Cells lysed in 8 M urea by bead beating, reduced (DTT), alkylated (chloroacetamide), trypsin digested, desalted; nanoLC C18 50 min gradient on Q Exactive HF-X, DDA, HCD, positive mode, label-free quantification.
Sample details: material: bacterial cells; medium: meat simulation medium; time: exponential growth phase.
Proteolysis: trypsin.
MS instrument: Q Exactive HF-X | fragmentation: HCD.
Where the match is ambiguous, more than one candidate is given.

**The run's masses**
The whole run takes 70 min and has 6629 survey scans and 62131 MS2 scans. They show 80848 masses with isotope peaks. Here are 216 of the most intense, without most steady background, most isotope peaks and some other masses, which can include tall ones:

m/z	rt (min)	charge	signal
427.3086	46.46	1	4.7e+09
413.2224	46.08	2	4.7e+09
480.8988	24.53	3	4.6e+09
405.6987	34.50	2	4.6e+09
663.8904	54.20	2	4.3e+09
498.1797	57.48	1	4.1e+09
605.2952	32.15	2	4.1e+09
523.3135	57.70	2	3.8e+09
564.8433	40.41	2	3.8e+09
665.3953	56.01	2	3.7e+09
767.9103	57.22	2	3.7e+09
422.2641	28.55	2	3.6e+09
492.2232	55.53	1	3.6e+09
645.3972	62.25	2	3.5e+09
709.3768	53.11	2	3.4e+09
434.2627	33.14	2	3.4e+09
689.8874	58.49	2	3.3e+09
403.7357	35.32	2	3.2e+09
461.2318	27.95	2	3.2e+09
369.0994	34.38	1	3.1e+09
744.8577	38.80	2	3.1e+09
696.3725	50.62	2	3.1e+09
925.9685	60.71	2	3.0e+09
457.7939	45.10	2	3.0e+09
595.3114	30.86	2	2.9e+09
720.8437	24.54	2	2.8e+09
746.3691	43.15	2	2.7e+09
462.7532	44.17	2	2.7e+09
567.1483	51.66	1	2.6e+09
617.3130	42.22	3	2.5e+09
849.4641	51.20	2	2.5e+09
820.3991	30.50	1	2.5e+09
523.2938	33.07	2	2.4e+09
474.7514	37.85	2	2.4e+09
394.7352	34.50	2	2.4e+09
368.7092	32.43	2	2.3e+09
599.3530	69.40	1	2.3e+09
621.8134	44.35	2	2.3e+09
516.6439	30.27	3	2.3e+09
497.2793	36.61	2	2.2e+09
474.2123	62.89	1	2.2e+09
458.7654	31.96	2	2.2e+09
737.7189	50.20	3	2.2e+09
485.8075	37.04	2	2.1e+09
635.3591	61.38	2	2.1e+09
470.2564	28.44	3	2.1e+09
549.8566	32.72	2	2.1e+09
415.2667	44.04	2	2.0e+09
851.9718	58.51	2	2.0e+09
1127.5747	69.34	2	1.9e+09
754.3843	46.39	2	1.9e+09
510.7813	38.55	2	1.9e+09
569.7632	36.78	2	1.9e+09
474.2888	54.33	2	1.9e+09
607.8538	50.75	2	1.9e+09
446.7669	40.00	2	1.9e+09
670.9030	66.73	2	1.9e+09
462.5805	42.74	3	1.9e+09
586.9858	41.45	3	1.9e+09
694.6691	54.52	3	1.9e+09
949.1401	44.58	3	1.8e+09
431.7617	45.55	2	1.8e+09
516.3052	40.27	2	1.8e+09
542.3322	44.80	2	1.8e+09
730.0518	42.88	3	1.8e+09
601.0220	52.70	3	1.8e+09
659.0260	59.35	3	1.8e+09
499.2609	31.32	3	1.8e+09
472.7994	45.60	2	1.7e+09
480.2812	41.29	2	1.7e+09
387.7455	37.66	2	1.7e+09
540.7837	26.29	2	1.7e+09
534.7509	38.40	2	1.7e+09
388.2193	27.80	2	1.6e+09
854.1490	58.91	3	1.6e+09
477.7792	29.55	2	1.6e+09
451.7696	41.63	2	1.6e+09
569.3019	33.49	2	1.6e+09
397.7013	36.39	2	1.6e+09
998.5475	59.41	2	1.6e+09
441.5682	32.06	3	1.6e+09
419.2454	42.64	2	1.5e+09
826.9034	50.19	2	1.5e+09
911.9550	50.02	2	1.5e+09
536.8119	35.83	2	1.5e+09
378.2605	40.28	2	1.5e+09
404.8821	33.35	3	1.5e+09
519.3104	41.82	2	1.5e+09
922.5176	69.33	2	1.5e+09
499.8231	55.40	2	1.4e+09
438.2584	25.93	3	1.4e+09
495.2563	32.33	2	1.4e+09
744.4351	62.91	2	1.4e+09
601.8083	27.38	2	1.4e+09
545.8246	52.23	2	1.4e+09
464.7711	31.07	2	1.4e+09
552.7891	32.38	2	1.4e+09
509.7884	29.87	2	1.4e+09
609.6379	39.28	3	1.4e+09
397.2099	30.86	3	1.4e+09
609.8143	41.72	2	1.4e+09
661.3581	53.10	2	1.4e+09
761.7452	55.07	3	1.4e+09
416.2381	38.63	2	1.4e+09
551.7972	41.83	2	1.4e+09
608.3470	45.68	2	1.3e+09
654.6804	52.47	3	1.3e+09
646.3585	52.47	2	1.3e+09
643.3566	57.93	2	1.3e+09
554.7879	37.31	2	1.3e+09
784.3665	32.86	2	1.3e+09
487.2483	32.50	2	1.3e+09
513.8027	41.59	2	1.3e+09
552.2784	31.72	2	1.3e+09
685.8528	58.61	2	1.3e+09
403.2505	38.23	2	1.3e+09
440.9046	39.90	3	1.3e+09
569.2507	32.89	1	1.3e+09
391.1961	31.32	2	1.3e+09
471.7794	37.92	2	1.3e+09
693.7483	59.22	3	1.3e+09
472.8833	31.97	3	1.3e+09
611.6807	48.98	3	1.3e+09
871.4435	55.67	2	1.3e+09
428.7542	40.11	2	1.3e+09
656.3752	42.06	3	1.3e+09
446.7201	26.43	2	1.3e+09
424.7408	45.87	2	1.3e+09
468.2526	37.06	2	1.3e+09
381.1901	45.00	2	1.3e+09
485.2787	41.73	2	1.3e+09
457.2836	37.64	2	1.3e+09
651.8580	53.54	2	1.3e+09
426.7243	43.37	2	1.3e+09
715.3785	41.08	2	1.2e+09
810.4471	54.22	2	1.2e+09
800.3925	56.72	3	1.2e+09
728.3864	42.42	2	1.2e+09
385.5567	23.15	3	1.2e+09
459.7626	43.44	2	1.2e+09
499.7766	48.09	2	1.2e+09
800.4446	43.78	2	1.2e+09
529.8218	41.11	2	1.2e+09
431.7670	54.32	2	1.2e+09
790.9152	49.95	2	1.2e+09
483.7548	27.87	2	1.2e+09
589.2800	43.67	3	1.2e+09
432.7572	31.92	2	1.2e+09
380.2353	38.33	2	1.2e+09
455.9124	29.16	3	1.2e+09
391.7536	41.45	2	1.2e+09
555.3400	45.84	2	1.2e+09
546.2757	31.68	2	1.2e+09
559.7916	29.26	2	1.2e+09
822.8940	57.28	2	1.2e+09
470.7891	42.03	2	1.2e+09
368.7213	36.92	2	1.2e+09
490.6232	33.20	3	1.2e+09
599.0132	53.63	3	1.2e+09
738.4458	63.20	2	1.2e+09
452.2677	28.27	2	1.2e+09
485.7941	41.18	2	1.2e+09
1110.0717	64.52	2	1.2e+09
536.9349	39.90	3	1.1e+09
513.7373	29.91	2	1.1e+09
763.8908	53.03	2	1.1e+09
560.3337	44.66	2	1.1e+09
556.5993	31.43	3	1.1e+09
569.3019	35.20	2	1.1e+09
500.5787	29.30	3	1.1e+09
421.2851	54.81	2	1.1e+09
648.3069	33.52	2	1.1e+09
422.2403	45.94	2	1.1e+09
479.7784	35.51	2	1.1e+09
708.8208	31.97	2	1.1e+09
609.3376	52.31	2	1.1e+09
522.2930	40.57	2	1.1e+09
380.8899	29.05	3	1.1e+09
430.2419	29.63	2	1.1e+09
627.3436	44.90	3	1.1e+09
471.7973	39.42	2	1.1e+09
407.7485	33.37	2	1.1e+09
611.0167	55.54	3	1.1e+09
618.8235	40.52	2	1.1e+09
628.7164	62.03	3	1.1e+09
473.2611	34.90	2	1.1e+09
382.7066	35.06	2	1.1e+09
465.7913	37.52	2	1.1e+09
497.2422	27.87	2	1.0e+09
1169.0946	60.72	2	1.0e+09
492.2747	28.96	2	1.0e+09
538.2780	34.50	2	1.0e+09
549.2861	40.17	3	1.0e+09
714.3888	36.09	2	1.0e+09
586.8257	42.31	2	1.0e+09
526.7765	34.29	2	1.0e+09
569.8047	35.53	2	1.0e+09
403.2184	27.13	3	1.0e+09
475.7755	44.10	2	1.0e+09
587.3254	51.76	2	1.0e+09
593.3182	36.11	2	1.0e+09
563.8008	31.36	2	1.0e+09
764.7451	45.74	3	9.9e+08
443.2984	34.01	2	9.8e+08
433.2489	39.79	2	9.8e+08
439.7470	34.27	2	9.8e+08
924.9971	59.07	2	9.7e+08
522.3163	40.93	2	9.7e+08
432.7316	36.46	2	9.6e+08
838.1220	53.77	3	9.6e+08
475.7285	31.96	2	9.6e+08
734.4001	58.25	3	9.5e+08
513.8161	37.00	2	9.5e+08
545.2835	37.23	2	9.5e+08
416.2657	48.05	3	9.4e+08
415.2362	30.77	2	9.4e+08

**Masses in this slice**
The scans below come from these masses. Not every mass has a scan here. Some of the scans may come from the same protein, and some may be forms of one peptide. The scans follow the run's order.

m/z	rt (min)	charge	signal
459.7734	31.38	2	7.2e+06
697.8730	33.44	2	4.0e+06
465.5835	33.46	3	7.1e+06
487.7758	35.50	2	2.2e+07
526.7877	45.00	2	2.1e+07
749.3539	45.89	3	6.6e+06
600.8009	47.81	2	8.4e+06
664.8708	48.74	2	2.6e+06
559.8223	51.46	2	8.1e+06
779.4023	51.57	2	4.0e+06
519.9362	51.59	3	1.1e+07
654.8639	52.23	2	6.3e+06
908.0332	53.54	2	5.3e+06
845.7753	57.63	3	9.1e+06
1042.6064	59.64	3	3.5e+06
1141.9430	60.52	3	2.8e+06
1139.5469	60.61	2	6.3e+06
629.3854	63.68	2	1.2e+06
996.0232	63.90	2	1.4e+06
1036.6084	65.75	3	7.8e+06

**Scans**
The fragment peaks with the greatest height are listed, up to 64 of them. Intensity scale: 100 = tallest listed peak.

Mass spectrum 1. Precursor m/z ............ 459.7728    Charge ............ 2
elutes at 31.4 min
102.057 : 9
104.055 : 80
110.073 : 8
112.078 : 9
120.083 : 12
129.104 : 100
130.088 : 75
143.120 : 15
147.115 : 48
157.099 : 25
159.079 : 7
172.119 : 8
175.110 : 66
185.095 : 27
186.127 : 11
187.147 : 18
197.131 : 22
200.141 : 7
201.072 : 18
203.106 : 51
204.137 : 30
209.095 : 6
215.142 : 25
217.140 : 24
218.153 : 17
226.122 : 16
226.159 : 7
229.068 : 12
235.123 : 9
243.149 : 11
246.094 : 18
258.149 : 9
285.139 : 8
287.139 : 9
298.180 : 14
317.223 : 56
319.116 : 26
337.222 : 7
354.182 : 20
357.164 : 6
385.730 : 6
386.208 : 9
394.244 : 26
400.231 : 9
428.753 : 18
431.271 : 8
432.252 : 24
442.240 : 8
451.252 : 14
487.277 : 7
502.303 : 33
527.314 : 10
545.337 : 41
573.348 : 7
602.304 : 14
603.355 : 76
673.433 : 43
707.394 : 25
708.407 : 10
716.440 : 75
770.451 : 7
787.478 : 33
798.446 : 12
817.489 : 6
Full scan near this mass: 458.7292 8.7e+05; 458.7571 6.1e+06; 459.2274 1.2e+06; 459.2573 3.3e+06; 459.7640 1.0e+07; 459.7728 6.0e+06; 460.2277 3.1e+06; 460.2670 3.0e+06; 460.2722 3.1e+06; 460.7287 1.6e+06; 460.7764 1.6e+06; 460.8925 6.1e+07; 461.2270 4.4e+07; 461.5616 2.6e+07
Proposed peptides:
- TTLTANVAK [firm, 99%]
Source protein: DegV family protein (RAK27_07630, A0AAW9K2K2)
Interpreted peaks:
129.10  y1-H2O+
130.09  y1-NH3+
147.12  y1+
175.11  a2+
185.10  b2-H2O+
200.14  y2-H2O+
203.11  b2+
218.15  y2+
287.14  internal TAN
298.18  b3-H2O+
317.22  y3+
386.21  internal TANV
431.27  y4+
502.30  y5+
603.36  y6+
716.44  y7+
817.49  y8+
Probable co-eluting peptide: MNKIDLGK [z=2] - y2+ 204.14, b2+ 246.09, y4+ 432.25, b4+ 487.28, y5+ 545.34, b5+ 602.30, y6+ 673.43, y7+ 787.48

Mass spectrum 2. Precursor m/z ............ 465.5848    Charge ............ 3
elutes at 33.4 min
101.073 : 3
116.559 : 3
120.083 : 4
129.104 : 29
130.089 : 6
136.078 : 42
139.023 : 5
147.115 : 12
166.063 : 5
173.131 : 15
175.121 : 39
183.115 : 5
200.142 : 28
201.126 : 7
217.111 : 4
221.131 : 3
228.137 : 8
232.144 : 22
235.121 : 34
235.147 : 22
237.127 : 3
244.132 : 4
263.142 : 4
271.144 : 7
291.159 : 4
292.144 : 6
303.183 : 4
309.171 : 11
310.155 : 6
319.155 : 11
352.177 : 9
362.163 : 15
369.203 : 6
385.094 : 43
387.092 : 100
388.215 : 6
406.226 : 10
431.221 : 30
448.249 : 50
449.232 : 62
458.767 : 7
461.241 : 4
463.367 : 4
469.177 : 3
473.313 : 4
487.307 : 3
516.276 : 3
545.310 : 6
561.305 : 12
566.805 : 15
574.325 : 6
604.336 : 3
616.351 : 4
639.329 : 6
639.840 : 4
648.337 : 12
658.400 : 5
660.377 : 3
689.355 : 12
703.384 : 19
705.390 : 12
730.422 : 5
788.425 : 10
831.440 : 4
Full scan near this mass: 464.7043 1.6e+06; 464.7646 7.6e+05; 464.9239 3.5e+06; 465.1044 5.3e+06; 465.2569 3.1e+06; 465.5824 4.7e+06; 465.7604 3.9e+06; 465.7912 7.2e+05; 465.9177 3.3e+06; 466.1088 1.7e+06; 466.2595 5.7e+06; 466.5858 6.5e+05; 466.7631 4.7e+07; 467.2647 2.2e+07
Proposed peptides:
- VYTDKVDINAEK [firm, 99%]
Source protein: DegV family protein (RAK27_07630, A0AAW9K2K2)
Interpreted peaks:
129.10  y1-H2O+
130.09  y1-NH3+
136.08  imm Y
147.12  y1+
235.15  a2+
263.14  b2+
458.77  y8++
461.24  y4+
516.28  y9++
566.81  y10++
574.33  y5+
639.33  y11-H2O++
648.34  y11++
689.36  y6+
788.43  y7+

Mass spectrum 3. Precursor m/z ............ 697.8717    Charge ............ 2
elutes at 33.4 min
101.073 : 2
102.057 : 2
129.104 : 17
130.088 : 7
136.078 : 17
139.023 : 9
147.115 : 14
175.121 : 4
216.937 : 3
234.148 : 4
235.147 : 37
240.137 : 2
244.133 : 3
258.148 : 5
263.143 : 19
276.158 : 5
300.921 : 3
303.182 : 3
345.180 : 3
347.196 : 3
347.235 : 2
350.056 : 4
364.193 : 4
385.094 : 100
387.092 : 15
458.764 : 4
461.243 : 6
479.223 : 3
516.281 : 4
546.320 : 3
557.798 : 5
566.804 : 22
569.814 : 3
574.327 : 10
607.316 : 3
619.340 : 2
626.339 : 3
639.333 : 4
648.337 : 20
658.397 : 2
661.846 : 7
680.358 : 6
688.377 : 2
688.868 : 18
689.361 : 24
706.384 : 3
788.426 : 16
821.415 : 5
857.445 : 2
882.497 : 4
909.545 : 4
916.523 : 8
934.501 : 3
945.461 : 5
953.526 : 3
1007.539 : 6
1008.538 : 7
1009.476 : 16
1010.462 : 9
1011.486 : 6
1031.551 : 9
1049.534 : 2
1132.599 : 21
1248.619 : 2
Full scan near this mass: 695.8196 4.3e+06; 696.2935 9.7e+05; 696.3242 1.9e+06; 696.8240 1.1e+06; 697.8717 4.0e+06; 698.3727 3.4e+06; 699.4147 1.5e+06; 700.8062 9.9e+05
The same neutral mass as scan 2, at another charge and at about the same time. Shared peaks include that scan's y1+, y4+, y5+, y7+, y8++, y9++, y10++ and y11++.
Proposed peptides:
- VYTDKVDINAEK [firm, 99%]
Source protein: DegV family protein (RAK27_07630, A0AAW9K2K2)
Interpreted peaks:
102.06  imm E
129.10  y1-H2O+
130.09  y1-NH3+
136.08  imm Y
147.12  y1+
235.15  a2+
244.13  internal DK
258.15  y2-H2O+
263.14  b2+
276.16  y2+
345.18  y6++
347.20  y3+
364.19  b3+
458.76  y8++
461.24  y4+
479.22  b4+
516.28  y9++
557.80  y10-H2O++
566.80  y10++
574.33  y5+
607.32  b5+
639.33  y11-H2O++
648.34  y11++
688.38  b6-H2O+
688.87  p-H2O++
689.36  p-NH3++
706.38  b6+
788.43  y7+
821.42  b7+
916.52  y8+
934.50  b8+
1031.55  y9+
1132.60  y10+
1248.62  b11+

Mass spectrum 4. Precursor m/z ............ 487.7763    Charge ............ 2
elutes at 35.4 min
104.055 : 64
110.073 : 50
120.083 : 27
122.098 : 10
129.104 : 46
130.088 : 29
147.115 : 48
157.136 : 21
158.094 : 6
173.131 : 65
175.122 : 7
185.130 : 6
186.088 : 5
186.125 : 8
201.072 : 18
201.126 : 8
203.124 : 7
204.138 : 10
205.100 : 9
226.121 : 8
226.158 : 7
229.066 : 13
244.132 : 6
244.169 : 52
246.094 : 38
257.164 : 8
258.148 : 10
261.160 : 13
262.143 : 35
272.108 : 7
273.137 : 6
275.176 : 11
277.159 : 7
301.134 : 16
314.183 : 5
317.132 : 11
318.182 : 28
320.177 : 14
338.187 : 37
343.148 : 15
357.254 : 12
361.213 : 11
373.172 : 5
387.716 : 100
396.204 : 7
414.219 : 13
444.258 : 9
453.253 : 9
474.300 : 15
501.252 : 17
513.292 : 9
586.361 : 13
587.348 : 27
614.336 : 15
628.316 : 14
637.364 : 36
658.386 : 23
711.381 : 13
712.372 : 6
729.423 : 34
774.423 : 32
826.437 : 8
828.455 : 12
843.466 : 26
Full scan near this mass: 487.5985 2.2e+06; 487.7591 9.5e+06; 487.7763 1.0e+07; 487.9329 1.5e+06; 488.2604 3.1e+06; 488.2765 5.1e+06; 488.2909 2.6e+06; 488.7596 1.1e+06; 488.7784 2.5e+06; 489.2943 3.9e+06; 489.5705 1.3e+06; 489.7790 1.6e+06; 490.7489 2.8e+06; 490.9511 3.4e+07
Proposed peptides:
- SLHYLVDK [firm, 99%]
Source protein: DegV family protein (RAK27_17115, A0AAW9K973)
Interpreted peaks:
110.07  imm H
129.10  y1-H2O+
130.09  y1-NH3+
147.12  y1+
173.13  a2+
201.13  b2+
244.13  y2-H2O+
262.14  y2+
273.14  internal HY-CO
277.16  internal YL
301.13  internal HY
320.18  b3-H2O+
338.19  b3+
361.21  y3+
387.72  y6++
414.22  internal LHY
444.26  y7++
474.30  y4+
501.25  b4+
513.29  internal HYLV
614.34  b5+
637.36  y5+
774.42  y6+

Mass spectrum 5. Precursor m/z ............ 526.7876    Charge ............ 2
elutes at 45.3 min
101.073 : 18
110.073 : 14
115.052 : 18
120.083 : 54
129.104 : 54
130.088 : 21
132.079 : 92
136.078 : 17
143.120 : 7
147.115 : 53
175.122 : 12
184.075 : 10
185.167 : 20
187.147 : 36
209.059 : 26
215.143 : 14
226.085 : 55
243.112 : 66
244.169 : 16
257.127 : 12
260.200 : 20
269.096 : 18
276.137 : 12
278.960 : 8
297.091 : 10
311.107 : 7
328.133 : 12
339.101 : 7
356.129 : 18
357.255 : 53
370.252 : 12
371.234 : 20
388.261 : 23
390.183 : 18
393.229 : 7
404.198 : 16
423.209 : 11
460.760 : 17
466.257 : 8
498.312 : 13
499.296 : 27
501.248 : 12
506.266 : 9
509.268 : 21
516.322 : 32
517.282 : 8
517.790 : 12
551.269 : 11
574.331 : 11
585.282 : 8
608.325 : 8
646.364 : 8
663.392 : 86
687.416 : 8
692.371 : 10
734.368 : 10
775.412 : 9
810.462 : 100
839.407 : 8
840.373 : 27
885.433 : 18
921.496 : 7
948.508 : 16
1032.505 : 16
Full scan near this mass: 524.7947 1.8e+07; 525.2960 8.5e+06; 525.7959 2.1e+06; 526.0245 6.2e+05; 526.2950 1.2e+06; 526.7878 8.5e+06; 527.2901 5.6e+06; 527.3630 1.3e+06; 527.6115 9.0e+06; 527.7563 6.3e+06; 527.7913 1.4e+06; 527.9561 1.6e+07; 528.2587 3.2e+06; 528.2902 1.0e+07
Proposed peptides:
- NQFFQQLK [firm, 99%]
Source protein: DegV family protein (RAK27_17115, A0AAW9K973)
Interpreted peaks:
101.07  imm Q
120.08  imm F
129.10  y1-H2O+
130.09  y1-NH3+
147.12  y1+
226.09  b2-NH3+
243.11  b2+
257.13  internal QQ
260.20  y2+
276.14  internal QF
370.25  y3-H2O+
371.23  y3-NH3+
388.26  y3+
390.18  b3+
404.20  internal FQQ
423.21  internal QFF
498.31  y4-H2O+
499.30  y4-NH3+
516.32  y4+
517.28  internal FQQL
551.27  internal QFFQ
646.36  y5-NH3+
663.39  y5+
810.46  y6+
921.50  y7-NH3+
Probable co-eluting peptide: LGIQHFGGYSQFAR [z=3] - y1+ 175.12, y3+ 393.23, y5+ 608.33, y8+ 885.43, y9+ 1032.51

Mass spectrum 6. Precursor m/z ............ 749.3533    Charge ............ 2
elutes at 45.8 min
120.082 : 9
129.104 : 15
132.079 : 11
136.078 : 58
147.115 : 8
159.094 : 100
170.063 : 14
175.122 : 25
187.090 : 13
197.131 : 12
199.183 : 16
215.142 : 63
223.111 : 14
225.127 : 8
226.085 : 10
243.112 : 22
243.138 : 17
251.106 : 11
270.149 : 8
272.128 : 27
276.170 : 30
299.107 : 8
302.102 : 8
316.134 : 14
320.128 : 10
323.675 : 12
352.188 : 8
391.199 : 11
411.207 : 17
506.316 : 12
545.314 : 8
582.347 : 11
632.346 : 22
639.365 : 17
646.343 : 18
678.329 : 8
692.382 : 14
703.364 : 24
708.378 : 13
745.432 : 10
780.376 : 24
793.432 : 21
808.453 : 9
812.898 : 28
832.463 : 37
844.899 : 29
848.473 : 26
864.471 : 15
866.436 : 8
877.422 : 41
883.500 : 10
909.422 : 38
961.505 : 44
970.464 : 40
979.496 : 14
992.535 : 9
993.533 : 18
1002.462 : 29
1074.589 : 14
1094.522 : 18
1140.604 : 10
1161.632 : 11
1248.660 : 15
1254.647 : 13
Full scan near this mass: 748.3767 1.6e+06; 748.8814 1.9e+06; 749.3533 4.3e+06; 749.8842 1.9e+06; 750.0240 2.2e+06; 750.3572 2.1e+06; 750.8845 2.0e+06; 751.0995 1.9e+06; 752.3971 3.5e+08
Proposed peptides:
- VGDMDDATFEQIR with an M+1 precursor [good, 90%]
Source protein: Alpha/beta hydrolase (RAK27_00125, A0AAW9JXH2)
Interpreted peaks:
120.08  imm F
129.10  a2+
175.12  y1+
272.13  b3+
545.31  y4+
692.38  y5+
793.43  y6+
864.47  y7+
979.50  y8+
1094.52  y9+

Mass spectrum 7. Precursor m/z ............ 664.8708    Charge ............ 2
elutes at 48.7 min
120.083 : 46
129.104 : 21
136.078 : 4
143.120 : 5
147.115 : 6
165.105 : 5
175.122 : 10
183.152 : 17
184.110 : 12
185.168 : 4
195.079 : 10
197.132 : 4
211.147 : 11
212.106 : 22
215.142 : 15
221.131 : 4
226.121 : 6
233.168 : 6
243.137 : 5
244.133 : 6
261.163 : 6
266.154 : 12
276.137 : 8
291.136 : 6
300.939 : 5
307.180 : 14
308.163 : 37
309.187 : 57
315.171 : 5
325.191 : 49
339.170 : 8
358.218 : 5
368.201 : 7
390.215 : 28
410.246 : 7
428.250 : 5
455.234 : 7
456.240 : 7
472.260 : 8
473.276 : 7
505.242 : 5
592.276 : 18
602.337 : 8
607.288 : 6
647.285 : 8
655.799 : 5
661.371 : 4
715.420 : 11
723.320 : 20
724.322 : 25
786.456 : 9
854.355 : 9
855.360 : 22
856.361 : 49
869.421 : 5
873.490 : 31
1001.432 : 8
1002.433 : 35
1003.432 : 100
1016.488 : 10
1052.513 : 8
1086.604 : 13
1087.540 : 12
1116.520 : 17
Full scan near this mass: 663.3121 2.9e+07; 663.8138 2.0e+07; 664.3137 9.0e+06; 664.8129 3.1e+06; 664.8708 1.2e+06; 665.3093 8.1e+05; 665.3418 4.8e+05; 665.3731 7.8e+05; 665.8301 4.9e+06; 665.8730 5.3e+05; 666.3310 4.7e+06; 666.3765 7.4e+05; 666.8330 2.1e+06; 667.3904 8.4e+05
Proposed peptides:
- ELGGVSAIEAINR [good, 90%]
Source protein: Phosphoserine aminotransferase (serC, A0AAW9JWW8)
Interpreted peaks:
175.12  y1+
215.14  a2+
243.14  b2+
339.17  b4-H2O+
602.34  y5+
715.42  y6+
786.46  y7+
873.49  y8+
1086.60  y11+
Probable co-eluting peptide: NPIFMMSDSGAR [z=2] - b2+ 212.11, b3+ 325.19, y4+ 390.22, b4+ 472.26, y5+ 505.24, y6+ 592.28, y7+ 723.32, y8+ 854.36, y9+ 1001.43

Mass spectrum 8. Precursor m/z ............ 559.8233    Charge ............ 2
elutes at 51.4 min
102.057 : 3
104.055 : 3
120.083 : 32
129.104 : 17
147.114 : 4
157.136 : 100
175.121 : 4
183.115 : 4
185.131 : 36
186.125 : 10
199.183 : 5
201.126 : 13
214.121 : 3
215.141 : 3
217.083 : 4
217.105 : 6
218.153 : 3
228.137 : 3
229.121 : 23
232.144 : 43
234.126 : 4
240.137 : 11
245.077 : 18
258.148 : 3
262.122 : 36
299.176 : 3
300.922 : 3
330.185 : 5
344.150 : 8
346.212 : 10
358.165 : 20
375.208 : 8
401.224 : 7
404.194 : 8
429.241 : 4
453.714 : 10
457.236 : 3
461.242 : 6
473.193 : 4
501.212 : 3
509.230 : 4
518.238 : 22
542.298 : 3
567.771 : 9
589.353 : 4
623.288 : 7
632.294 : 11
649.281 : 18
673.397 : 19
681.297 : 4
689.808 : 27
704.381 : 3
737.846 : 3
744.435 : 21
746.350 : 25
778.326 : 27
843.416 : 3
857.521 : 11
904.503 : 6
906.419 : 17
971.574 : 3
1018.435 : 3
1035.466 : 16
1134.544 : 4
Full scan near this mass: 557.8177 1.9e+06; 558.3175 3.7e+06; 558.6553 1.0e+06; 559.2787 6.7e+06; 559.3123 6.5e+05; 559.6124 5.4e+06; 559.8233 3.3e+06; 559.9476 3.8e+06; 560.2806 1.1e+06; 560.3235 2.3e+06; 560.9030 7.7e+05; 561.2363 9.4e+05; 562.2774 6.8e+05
Proposed peptides:
- FNLAIVDGAAK [firm, 99%]
Source protein: DegV family protein (RAK27_07630, A0AAW9K2K2)
Interpreted peaks:
120.08  imm F
129.10  y1-H2O+
147.11  y1+
201.13  y2-NH3+
218.15  y2+
234.13  a2+
262.12  b2+
299.18  internal NLA
346.21  y4+
375.21  b3+
461.24  y5+
673.40  y7+
744.44  y8+
857.52  y9+
971.57  y10+
Probable co-eluting peptide: AIIDEVEKEMNGDGR [z=3] - y1+ 175.12, b2+ 185.13, y2+ 232.14, y4+ 404.19, y5+ 518.24, y6+ 649.28, y7+ 778.33, y8+ 906.42, y9+ 1035.47

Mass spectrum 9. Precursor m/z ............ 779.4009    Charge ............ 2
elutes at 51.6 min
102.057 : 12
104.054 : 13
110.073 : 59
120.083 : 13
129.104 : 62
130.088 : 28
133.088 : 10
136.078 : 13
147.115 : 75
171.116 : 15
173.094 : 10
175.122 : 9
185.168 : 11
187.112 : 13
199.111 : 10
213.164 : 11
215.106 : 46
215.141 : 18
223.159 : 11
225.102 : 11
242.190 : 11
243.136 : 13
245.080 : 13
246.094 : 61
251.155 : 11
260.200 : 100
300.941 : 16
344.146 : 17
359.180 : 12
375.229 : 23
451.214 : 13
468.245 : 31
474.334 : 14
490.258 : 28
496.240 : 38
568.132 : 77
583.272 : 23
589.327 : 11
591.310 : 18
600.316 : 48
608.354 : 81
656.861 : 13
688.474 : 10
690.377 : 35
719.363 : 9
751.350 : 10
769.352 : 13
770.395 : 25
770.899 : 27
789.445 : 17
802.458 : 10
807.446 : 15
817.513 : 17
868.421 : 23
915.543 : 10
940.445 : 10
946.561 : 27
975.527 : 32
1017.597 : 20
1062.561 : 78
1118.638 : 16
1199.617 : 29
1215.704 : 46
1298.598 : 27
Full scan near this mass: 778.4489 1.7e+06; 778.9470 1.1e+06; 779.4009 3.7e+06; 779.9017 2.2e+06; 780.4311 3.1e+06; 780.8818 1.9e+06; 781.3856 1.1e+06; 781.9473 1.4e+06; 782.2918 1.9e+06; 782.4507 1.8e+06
Proposed peptides:
- MNLHSWVTVDDLK [firm, 99%]
Source protein: DegV family protein (RAK27_17115, A0AAW9K973)
Interpreted peaks:
104.05  imm M
110.07  imm H
129.10  y1-H2O+
130.09  y1-NH3+
147.12  y1+
223.16  internal LH-CO
225.10  internal HS
242.19  y2-H2O+
246.09  b2+
251.16  internal LH
260.20  y2+
359.18  b3+
375.23  y3+
468.25  a4+
490.26  y4+
496.24  b4+
583.27  b5+
589.33  y5+
591.31  y10-H2O++
600.32  y10++
656.86  y11++
690.38  y6+
751.35  b6-H2O+
769.35  b6+
770.40  p-H2O++
770.90  p-H2O++ isotope
789.45  y7+
868.42  b7+
975.53  y8+
1062.56  y9+
1199.62  y10+
1298.60  b11+
Probable co-eluting peptide: VDEPTAEETITILK [z=2] - b2+ 215.11, y4+ 474.33, y6+ 688.47, y7+ 817.51, y8+ 946.56, y9+ 1017.60, y10+ 1118.64, y11+ 1215.70

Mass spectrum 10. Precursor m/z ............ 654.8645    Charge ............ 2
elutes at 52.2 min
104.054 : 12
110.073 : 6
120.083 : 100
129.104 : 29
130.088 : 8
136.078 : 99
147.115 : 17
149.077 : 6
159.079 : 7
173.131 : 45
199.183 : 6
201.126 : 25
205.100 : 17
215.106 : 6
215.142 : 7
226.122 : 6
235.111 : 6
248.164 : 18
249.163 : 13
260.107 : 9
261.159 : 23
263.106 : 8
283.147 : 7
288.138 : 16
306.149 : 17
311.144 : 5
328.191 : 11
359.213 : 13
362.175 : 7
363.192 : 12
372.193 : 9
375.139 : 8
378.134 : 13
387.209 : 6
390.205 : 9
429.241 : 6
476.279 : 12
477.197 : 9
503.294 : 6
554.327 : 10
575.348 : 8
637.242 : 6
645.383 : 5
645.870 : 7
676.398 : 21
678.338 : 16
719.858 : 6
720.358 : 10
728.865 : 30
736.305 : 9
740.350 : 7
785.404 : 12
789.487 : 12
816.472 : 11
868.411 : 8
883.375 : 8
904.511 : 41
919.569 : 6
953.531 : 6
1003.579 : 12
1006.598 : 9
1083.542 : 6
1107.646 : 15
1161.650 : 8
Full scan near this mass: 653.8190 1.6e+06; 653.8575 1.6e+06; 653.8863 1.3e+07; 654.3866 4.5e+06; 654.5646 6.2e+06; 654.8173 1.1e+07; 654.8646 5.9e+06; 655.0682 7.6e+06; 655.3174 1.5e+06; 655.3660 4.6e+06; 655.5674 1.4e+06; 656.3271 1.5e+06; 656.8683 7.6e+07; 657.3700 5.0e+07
Proposed peptides:
- FGTVDITVIDTK [firm, 99%]
Source protein: DegV family protein (RAK27_17115, A0AAW9K973)
Interpreted peaks:
120.08  imm F
129.10  y1-H2O+
130.09  y1-NH3+
147.12  y1+
205.10  b2+
248.16  y2+
288.14  b3-H2O+
306.15  b3+
328.19  internal VDI
363.19  y3+
387.21  b4-H2O+
429.24  internal TVDI
476.28  y4+
575.35  y5+
676.40  y6+
789.49  y7+
904.51  y8+
1003.58  y9+
1161.65  y11+

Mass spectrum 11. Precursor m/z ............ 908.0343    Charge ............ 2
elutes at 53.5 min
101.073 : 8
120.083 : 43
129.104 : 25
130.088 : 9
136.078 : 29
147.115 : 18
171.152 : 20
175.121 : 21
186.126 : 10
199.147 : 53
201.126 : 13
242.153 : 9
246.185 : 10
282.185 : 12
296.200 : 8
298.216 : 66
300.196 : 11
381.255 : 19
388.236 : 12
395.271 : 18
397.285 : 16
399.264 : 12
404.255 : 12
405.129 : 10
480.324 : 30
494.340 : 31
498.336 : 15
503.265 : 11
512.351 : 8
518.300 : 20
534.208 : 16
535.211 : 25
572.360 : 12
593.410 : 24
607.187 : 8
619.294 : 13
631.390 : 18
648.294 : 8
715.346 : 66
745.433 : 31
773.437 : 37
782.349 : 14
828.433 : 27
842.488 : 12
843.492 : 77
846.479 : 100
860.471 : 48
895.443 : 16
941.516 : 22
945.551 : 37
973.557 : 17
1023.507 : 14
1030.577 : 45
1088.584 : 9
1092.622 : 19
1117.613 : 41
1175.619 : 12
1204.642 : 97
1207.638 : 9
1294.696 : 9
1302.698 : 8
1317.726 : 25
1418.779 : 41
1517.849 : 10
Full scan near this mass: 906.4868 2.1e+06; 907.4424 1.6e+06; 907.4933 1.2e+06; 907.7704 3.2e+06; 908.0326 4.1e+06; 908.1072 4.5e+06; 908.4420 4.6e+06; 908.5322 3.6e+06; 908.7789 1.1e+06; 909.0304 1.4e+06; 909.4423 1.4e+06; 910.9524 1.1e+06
Proposed peptides:
- VVVVTISSGLSGTNNLVR [firm, 99%]
Source protein: DegV family protein (RAK27_07630, A0AAW9K2K2)
Interpreted peaks:
171.15  a2+
175.12  y1+
199.15  b2+
282.19  internal VVT-H2O
298.22  b3+
300.20  internal VVT
397.29  b4+
399.26  internal VVVT
480.32  b5-H2O+
498.34  b5+
593.41  b6-H2O+
773.44  y7+
860.47  y8+
973.56  y9+
1030.58  y10+
1117.61  y11+
1204.64  y12+
1317.73  y13+
1418.78  y14+
1517.85  y15+

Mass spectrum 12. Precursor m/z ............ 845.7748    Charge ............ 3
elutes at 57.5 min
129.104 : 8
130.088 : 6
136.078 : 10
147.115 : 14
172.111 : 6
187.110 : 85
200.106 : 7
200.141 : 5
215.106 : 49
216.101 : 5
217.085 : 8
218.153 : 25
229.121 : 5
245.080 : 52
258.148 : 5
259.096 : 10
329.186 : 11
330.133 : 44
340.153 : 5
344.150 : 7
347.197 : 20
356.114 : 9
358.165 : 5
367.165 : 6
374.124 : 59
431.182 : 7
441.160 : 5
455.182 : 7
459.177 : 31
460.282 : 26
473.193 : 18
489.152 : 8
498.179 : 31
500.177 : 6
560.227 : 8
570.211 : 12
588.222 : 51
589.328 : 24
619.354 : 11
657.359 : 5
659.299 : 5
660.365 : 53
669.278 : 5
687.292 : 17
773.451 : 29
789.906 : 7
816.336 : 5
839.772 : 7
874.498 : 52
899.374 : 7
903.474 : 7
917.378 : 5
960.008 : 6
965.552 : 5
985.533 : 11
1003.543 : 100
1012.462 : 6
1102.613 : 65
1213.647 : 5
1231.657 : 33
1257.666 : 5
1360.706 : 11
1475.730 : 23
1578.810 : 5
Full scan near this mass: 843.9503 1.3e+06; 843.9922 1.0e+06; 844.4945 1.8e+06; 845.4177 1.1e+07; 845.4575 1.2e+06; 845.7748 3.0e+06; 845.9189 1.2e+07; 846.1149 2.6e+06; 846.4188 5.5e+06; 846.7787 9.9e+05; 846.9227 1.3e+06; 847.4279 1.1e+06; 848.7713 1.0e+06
Proposed peptides:
- QATTSQINIGTYYEAFKPFVEK [good, 90%]
Source protein: DegV family protein (RAK27_17115, A0AAW9K973)
Interpreted peaks:
129.10  y1-H2O+
130.09  y1-NH3+
136.08  imm Y
147.12  y1+
172.11  a2+
200.11  b2+
258.15  y2-H2O+
619.35  y5+
789.91  y13++
839.77  p-H2O+++
903.47  y15++
960.01  y16++
965.55  y8+
1257.67  y10+
1578.81  y13+

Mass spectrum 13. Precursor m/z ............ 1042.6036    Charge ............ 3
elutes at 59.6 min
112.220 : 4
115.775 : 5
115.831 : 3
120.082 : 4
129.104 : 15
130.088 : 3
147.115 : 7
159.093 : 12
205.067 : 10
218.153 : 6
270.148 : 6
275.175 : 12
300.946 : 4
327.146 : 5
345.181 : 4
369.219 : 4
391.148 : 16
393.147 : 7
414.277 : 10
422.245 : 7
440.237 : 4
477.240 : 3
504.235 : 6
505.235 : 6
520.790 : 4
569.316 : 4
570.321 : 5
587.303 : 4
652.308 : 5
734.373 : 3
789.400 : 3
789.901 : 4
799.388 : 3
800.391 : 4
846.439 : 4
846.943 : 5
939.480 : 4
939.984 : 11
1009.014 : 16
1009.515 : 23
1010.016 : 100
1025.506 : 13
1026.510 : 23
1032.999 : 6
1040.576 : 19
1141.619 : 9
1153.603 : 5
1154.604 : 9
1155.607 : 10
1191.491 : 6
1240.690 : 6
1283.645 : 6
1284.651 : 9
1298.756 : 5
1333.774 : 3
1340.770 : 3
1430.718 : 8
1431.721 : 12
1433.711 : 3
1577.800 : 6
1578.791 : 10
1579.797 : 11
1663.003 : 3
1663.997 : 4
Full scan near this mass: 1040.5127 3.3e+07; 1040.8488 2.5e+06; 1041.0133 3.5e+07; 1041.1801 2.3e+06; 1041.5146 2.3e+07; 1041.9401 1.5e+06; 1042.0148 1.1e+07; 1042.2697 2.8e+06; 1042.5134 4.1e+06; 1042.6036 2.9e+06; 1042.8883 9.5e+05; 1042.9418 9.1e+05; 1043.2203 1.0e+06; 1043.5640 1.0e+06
Proposed peptides:
- ISSVAATM(ox)GSLLSVKPIIVVTPEGTLEPVAK with an M+2 precursor [tentative, 60%]
Source protein: DegV family protein (RAK27_17115, A0AAW9K973), if the peptide is right
Interpreted peaks:
129.10  y1-H2O+
130.09  y1-NH3+
147.12  y1+
218.15  y2+
270.15  b3-H2O+
369.22  b4-H2O+
414.28  y4+
520.79  y10++
1040.58  y10+
1141.62  y11+
1240.69  y12+
1333.77  y26++

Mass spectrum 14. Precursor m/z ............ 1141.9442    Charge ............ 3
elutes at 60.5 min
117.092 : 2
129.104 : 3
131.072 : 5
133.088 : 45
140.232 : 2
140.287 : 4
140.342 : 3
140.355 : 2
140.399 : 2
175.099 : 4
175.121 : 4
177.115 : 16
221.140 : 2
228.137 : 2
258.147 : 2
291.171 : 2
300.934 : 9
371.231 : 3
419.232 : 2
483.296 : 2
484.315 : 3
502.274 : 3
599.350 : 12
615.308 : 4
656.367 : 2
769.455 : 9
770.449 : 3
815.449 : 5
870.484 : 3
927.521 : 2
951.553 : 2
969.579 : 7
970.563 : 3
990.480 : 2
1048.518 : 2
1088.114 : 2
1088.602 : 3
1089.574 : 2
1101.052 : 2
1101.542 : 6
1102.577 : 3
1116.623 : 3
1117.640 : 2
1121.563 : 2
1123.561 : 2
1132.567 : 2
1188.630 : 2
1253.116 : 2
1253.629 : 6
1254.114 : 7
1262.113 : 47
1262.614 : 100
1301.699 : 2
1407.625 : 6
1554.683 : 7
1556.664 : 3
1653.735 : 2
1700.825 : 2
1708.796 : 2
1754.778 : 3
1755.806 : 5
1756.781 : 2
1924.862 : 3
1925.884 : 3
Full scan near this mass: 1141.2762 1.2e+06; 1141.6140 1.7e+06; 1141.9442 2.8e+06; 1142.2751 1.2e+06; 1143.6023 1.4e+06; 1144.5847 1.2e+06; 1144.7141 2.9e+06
Proposed peptides: unassigned

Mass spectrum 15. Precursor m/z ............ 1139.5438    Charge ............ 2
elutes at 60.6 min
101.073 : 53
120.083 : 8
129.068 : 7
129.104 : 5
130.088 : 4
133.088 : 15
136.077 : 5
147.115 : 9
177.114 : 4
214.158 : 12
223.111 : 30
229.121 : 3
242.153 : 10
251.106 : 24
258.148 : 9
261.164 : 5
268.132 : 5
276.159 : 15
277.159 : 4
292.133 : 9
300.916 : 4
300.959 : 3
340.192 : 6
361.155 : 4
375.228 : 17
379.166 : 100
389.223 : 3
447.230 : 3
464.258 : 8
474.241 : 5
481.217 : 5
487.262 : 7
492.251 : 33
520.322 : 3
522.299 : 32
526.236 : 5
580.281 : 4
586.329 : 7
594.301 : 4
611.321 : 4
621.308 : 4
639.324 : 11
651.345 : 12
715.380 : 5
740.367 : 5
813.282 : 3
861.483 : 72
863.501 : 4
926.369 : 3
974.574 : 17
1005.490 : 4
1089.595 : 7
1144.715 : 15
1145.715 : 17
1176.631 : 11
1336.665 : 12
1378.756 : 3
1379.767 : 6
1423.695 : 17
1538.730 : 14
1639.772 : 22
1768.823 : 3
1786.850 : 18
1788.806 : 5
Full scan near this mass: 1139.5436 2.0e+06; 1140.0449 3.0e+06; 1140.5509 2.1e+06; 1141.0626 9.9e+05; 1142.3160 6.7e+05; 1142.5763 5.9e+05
Proposed peptides:
- SYQIFTDSC(cam)SDLPLEFVEK [firm, 99%]
Source protein: DegV family protein (RAK27_17115, A0AAW9K973)
Interpreted peaks:
101.07  imm Q
120.08  imm F
129.10  y1-H2O+
130.09  y1-NH3+
136.08  imm Y
147.12  y1+
214.16  internal QI-CO
223.11  a2+
229.12  internal DL
242.15  internal QI
251.11  b2+
258.15  y2-H2O+
261.16  internal IF
276.16  y2+
292.13  internal YQ
340.19  internal PLE
361.16  b3-H2O+
375.23  y3+
379.17  b3+
389.22  internal QIF
464.26  a4+
474.24  b4-H2O+
487.26  internal PLEF
492.25  b4+
522.30  y4+
586.33  internal PLEFV
621.31  b5-H2O+
639.32  b5+
651.35  y5+
715.38  internal PLEFVE
740.37  b6+
861.48  y7+
974.57  y8+
1005.49  y17-H2O++
1089.60  y9+
1176.63  y10+
1336.67  y11+
1423.70  y12+
1538.73  y13+
1639.77  y14+
1768.82  y15-H2O+
1786.85  y15+

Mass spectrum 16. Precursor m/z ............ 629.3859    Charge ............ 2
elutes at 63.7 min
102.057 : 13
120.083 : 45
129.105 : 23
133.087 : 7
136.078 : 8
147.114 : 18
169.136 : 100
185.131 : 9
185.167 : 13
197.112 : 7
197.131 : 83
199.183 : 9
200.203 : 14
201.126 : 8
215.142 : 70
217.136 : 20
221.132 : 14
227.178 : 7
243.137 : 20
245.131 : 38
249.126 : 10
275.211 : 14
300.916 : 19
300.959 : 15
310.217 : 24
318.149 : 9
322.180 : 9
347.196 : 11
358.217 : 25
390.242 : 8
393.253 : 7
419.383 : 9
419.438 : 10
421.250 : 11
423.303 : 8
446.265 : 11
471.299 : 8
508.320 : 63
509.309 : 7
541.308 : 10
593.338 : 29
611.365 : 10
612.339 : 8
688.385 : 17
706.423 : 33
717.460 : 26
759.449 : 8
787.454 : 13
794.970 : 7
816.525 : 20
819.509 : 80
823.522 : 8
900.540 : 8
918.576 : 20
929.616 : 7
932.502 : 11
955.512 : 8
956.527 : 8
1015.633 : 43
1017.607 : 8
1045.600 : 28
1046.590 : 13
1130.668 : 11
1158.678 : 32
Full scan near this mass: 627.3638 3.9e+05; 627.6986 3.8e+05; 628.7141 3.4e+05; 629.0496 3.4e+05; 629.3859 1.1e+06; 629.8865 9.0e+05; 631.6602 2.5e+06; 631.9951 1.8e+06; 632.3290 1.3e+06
Proposed peptides:
- ELPVLLFVAEK [firm, 99%]
Source protein: Alpha/beta hydrolase (RAK27_00125, A0AAW9JXH2)
Interpreted peaks:
102.06  a1+
120.08  imm F
129.11  y1-H2O+
147.11  y1+
215.14  a2+
243.14  b2+
310.22  internal LPV
322.18  b3-H2O+
347.20  y3+
421.25  b4-H2O+
423.30  internal LPVL
446.27  y4+
508.32  y9++
593.34  y5+
706.42  y6+
819.51  y7+
918.58  y8+
1015.63  y9+
Probable co-eluting peptide: VPVATGSLTELVTILDKK [z=3] - b2+ 197.13, y2+ 275.21, y3+ 390.24, b7+ 612.34, y6+ 717.46, y7+ 816.53, y8+ 929.62

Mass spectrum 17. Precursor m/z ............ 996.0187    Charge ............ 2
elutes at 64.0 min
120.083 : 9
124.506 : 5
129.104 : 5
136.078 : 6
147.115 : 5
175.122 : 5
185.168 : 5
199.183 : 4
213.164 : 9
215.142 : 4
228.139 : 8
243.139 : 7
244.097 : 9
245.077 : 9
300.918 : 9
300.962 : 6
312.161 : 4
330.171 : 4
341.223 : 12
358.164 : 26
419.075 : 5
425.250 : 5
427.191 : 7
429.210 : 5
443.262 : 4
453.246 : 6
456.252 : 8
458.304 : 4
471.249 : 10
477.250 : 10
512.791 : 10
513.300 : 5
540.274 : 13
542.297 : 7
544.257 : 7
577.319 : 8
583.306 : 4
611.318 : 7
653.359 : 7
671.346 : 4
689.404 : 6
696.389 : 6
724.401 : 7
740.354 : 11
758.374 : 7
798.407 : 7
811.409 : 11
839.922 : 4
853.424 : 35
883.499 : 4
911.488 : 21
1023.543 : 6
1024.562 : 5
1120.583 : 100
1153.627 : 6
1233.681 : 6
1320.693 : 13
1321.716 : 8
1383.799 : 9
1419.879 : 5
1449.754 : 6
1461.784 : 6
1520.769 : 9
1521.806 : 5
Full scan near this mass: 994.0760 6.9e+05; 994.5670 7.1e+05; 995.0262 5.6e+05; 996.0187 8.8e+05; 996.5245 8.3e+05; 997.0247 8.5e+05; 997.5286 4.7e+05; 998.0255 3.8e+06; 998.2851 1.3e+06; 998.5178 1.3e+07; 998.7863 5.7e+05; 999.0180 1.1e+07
Proposed peptides:
- EDLIAESLPGLPSMLDYK [good, 90%]
Source protein: Phosphoserine aminotransferase (serC, A0AAW9JWW8)
Interpreted peaks:
129.10  y1-H2O+
136.08  imm Y
147.12  y1+
245.08  b2+
330.17  a3+
358.16  b3+
453.25  b4-H2O+
471.25  b4+
542.30  b5+
740.35  b7-H2O+
758.37  b7+
853.42  y7+
1023.54  y9+
1120.58  y10+
1233.68  y11+
1320.69  y12+
1449.75  y13+
1520.77  y14+

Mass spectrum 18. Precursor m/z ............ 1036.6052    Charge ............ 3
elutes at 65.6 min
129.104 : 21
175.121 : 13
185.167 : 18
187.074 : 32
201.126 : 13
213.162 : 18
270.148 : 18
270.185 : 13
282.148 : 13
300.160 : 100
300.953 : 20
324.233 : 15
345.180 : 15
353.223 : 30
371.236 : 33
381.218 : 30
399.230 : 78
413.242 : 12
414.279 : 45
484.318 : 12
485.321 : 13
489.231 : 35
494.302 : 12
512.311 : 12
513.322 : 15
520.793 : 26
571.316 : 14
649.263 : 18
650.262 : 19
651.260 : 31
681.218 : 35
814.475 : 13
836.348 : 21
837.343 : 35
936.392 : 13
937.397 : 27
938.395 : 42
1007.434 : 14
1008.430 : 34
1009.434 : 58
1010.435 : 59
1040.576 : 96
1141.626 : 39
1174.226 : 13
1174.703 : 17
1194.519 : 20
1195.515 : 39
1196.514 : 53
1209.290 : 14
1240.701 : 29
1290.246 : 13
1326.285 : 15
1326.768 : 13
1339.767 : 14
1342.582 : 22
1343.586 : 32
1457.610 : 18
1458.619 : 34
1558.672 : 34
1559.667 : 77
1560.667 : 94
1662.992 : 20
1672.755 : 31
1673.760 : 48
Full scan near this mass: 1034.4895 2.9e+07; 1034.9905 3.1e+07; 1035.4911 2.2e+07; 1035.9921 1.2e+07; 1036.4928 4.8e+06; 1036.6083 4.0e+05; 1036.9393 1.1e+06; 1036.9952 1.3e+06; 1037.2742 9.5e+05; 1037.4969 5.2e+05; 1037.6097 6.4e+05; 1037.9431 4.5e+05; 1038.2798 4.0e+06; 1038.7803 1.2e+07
Proposed peptides:
- ISSVAATMGSLLSVKPIIVVTPEGTLEPVAK [good, 90%]
Source protein: DegV family protein (RAK27_17115, A0AAW9K973)
Interpreted peaks:
129.10  y1-H2O+
201.13  b2+
270.15  b3-H2O+
324.23  internal PII
345.18  internal SSVA
371.24  internal GSLL
399.23  y8-NH3++
414.28  y4+
520.79  y10++
571.32  y11++
814.48  y8+
1040.58  y10+
1141.63  y11+
1174.23  y23++
1240.70  y12+
1290.25  y25++
1339.77  y13+
1662.99  y16+

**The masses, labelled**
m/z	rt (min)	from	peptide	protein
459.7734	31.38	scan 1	TTLTANVAK	DegV family protein (A0AAW9K2K2)
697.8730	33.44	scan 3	VYTDKVDINAEK	DegV family protein (A0AAW9K2K2)
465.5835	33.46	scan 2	VYTDKVDINAEK	DegV family protein (A0AAW9K2K2)
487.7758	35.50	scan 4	SLHYLVDK	DegV family protein (A0AAW9K973)
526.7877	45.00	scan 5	NQFFQQLK	DegV family protein (A0AAW9K973)
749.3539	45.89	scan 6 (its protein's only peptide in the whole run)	VGDMDDATFEQIR with an M+1 precursor	Alpha/beta hydrolase (A0AAW9JXH2) (rests on one peptide)
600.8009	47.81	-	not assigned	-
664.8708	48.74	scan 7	ELGGVSAIEAINR	serC
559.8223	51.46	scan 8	FNLAIVDGAAK	DegV family protein (A0AAW9K2K2)
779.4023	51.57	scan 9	MNLHSWVTVDDLK	DegV family protein (A0AAW9K973)
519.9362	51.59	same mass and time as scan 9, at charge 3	MNLHSWVTVDDLK	DegV family protein (A0AAW9K973)
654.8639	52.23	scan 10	FGTVDITVIDTK	DegV family protein (A0AAW9K973)
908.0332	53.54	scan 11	VVVVTISSGLSGTNNLVR	DegV family protein (A0AAW9K2K2)
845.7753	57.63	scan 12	QATTSQINIGTYYEAFKPFVEK	DegV family protein (A0AAW9K973)
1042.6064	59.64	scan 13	ISSVAATM(ox)GSLLSVKPIIVVTPEGTLEPVAK with an M+2 precursor (uncertain)	DegV family protein (A0AAW9K973), if the peptide is right
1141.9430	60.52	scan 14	not assigned	-
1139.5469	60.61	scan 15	SYQIFTDSC(cam)SDLPLEFVEK	DegV family protein (A0AAW9K973)
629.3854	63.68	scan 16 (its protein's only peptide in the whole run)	ELPVLLFVAEK	Alpha/beta hydrolase (A0AAW9JXH2) (rests on one peptide)
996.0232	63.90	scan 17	EDLIAESLPGLPSMLDYK	serC
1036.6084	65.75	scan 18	ISSVAATMGSLLSVKPIIVVTPEGTLEPVAK	DegV family protein (A0AAW9K973)

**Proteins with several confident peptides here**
- Scans 1, 2, 3, 8 and 11: 4 peptides of DegV family protein (RAK27_07630, A0AAW9K2K2). These scans cover residues 39-50, 85-102, 147-155 and 229-239 of its 285 residues.
- Scans 4, 5, 9, 10, 12, 15 and 18: 7 peptides of DegV family protein (RAK27_17115, A0AAW9K973). These scans cover residues 2-20, 48-55, 59-80, 111-122, 157-169, 177-207 and 214-221 of its 289 residues. Scan 13 may belong here too.
- Scans 6 and 16: 2 peptides of Alpha/beta hydrolase (RAK27_00125, A0AAW9JXH2). These scans cover residues 208-220 and 254-264 of its 314 residues.
- Scans 7 and 17: 2 peptides of Phosphoserine aminotransferase (serC, A0AAW9JWW8). These scans cover residues 209-226 and 255-267 of its 361 residues.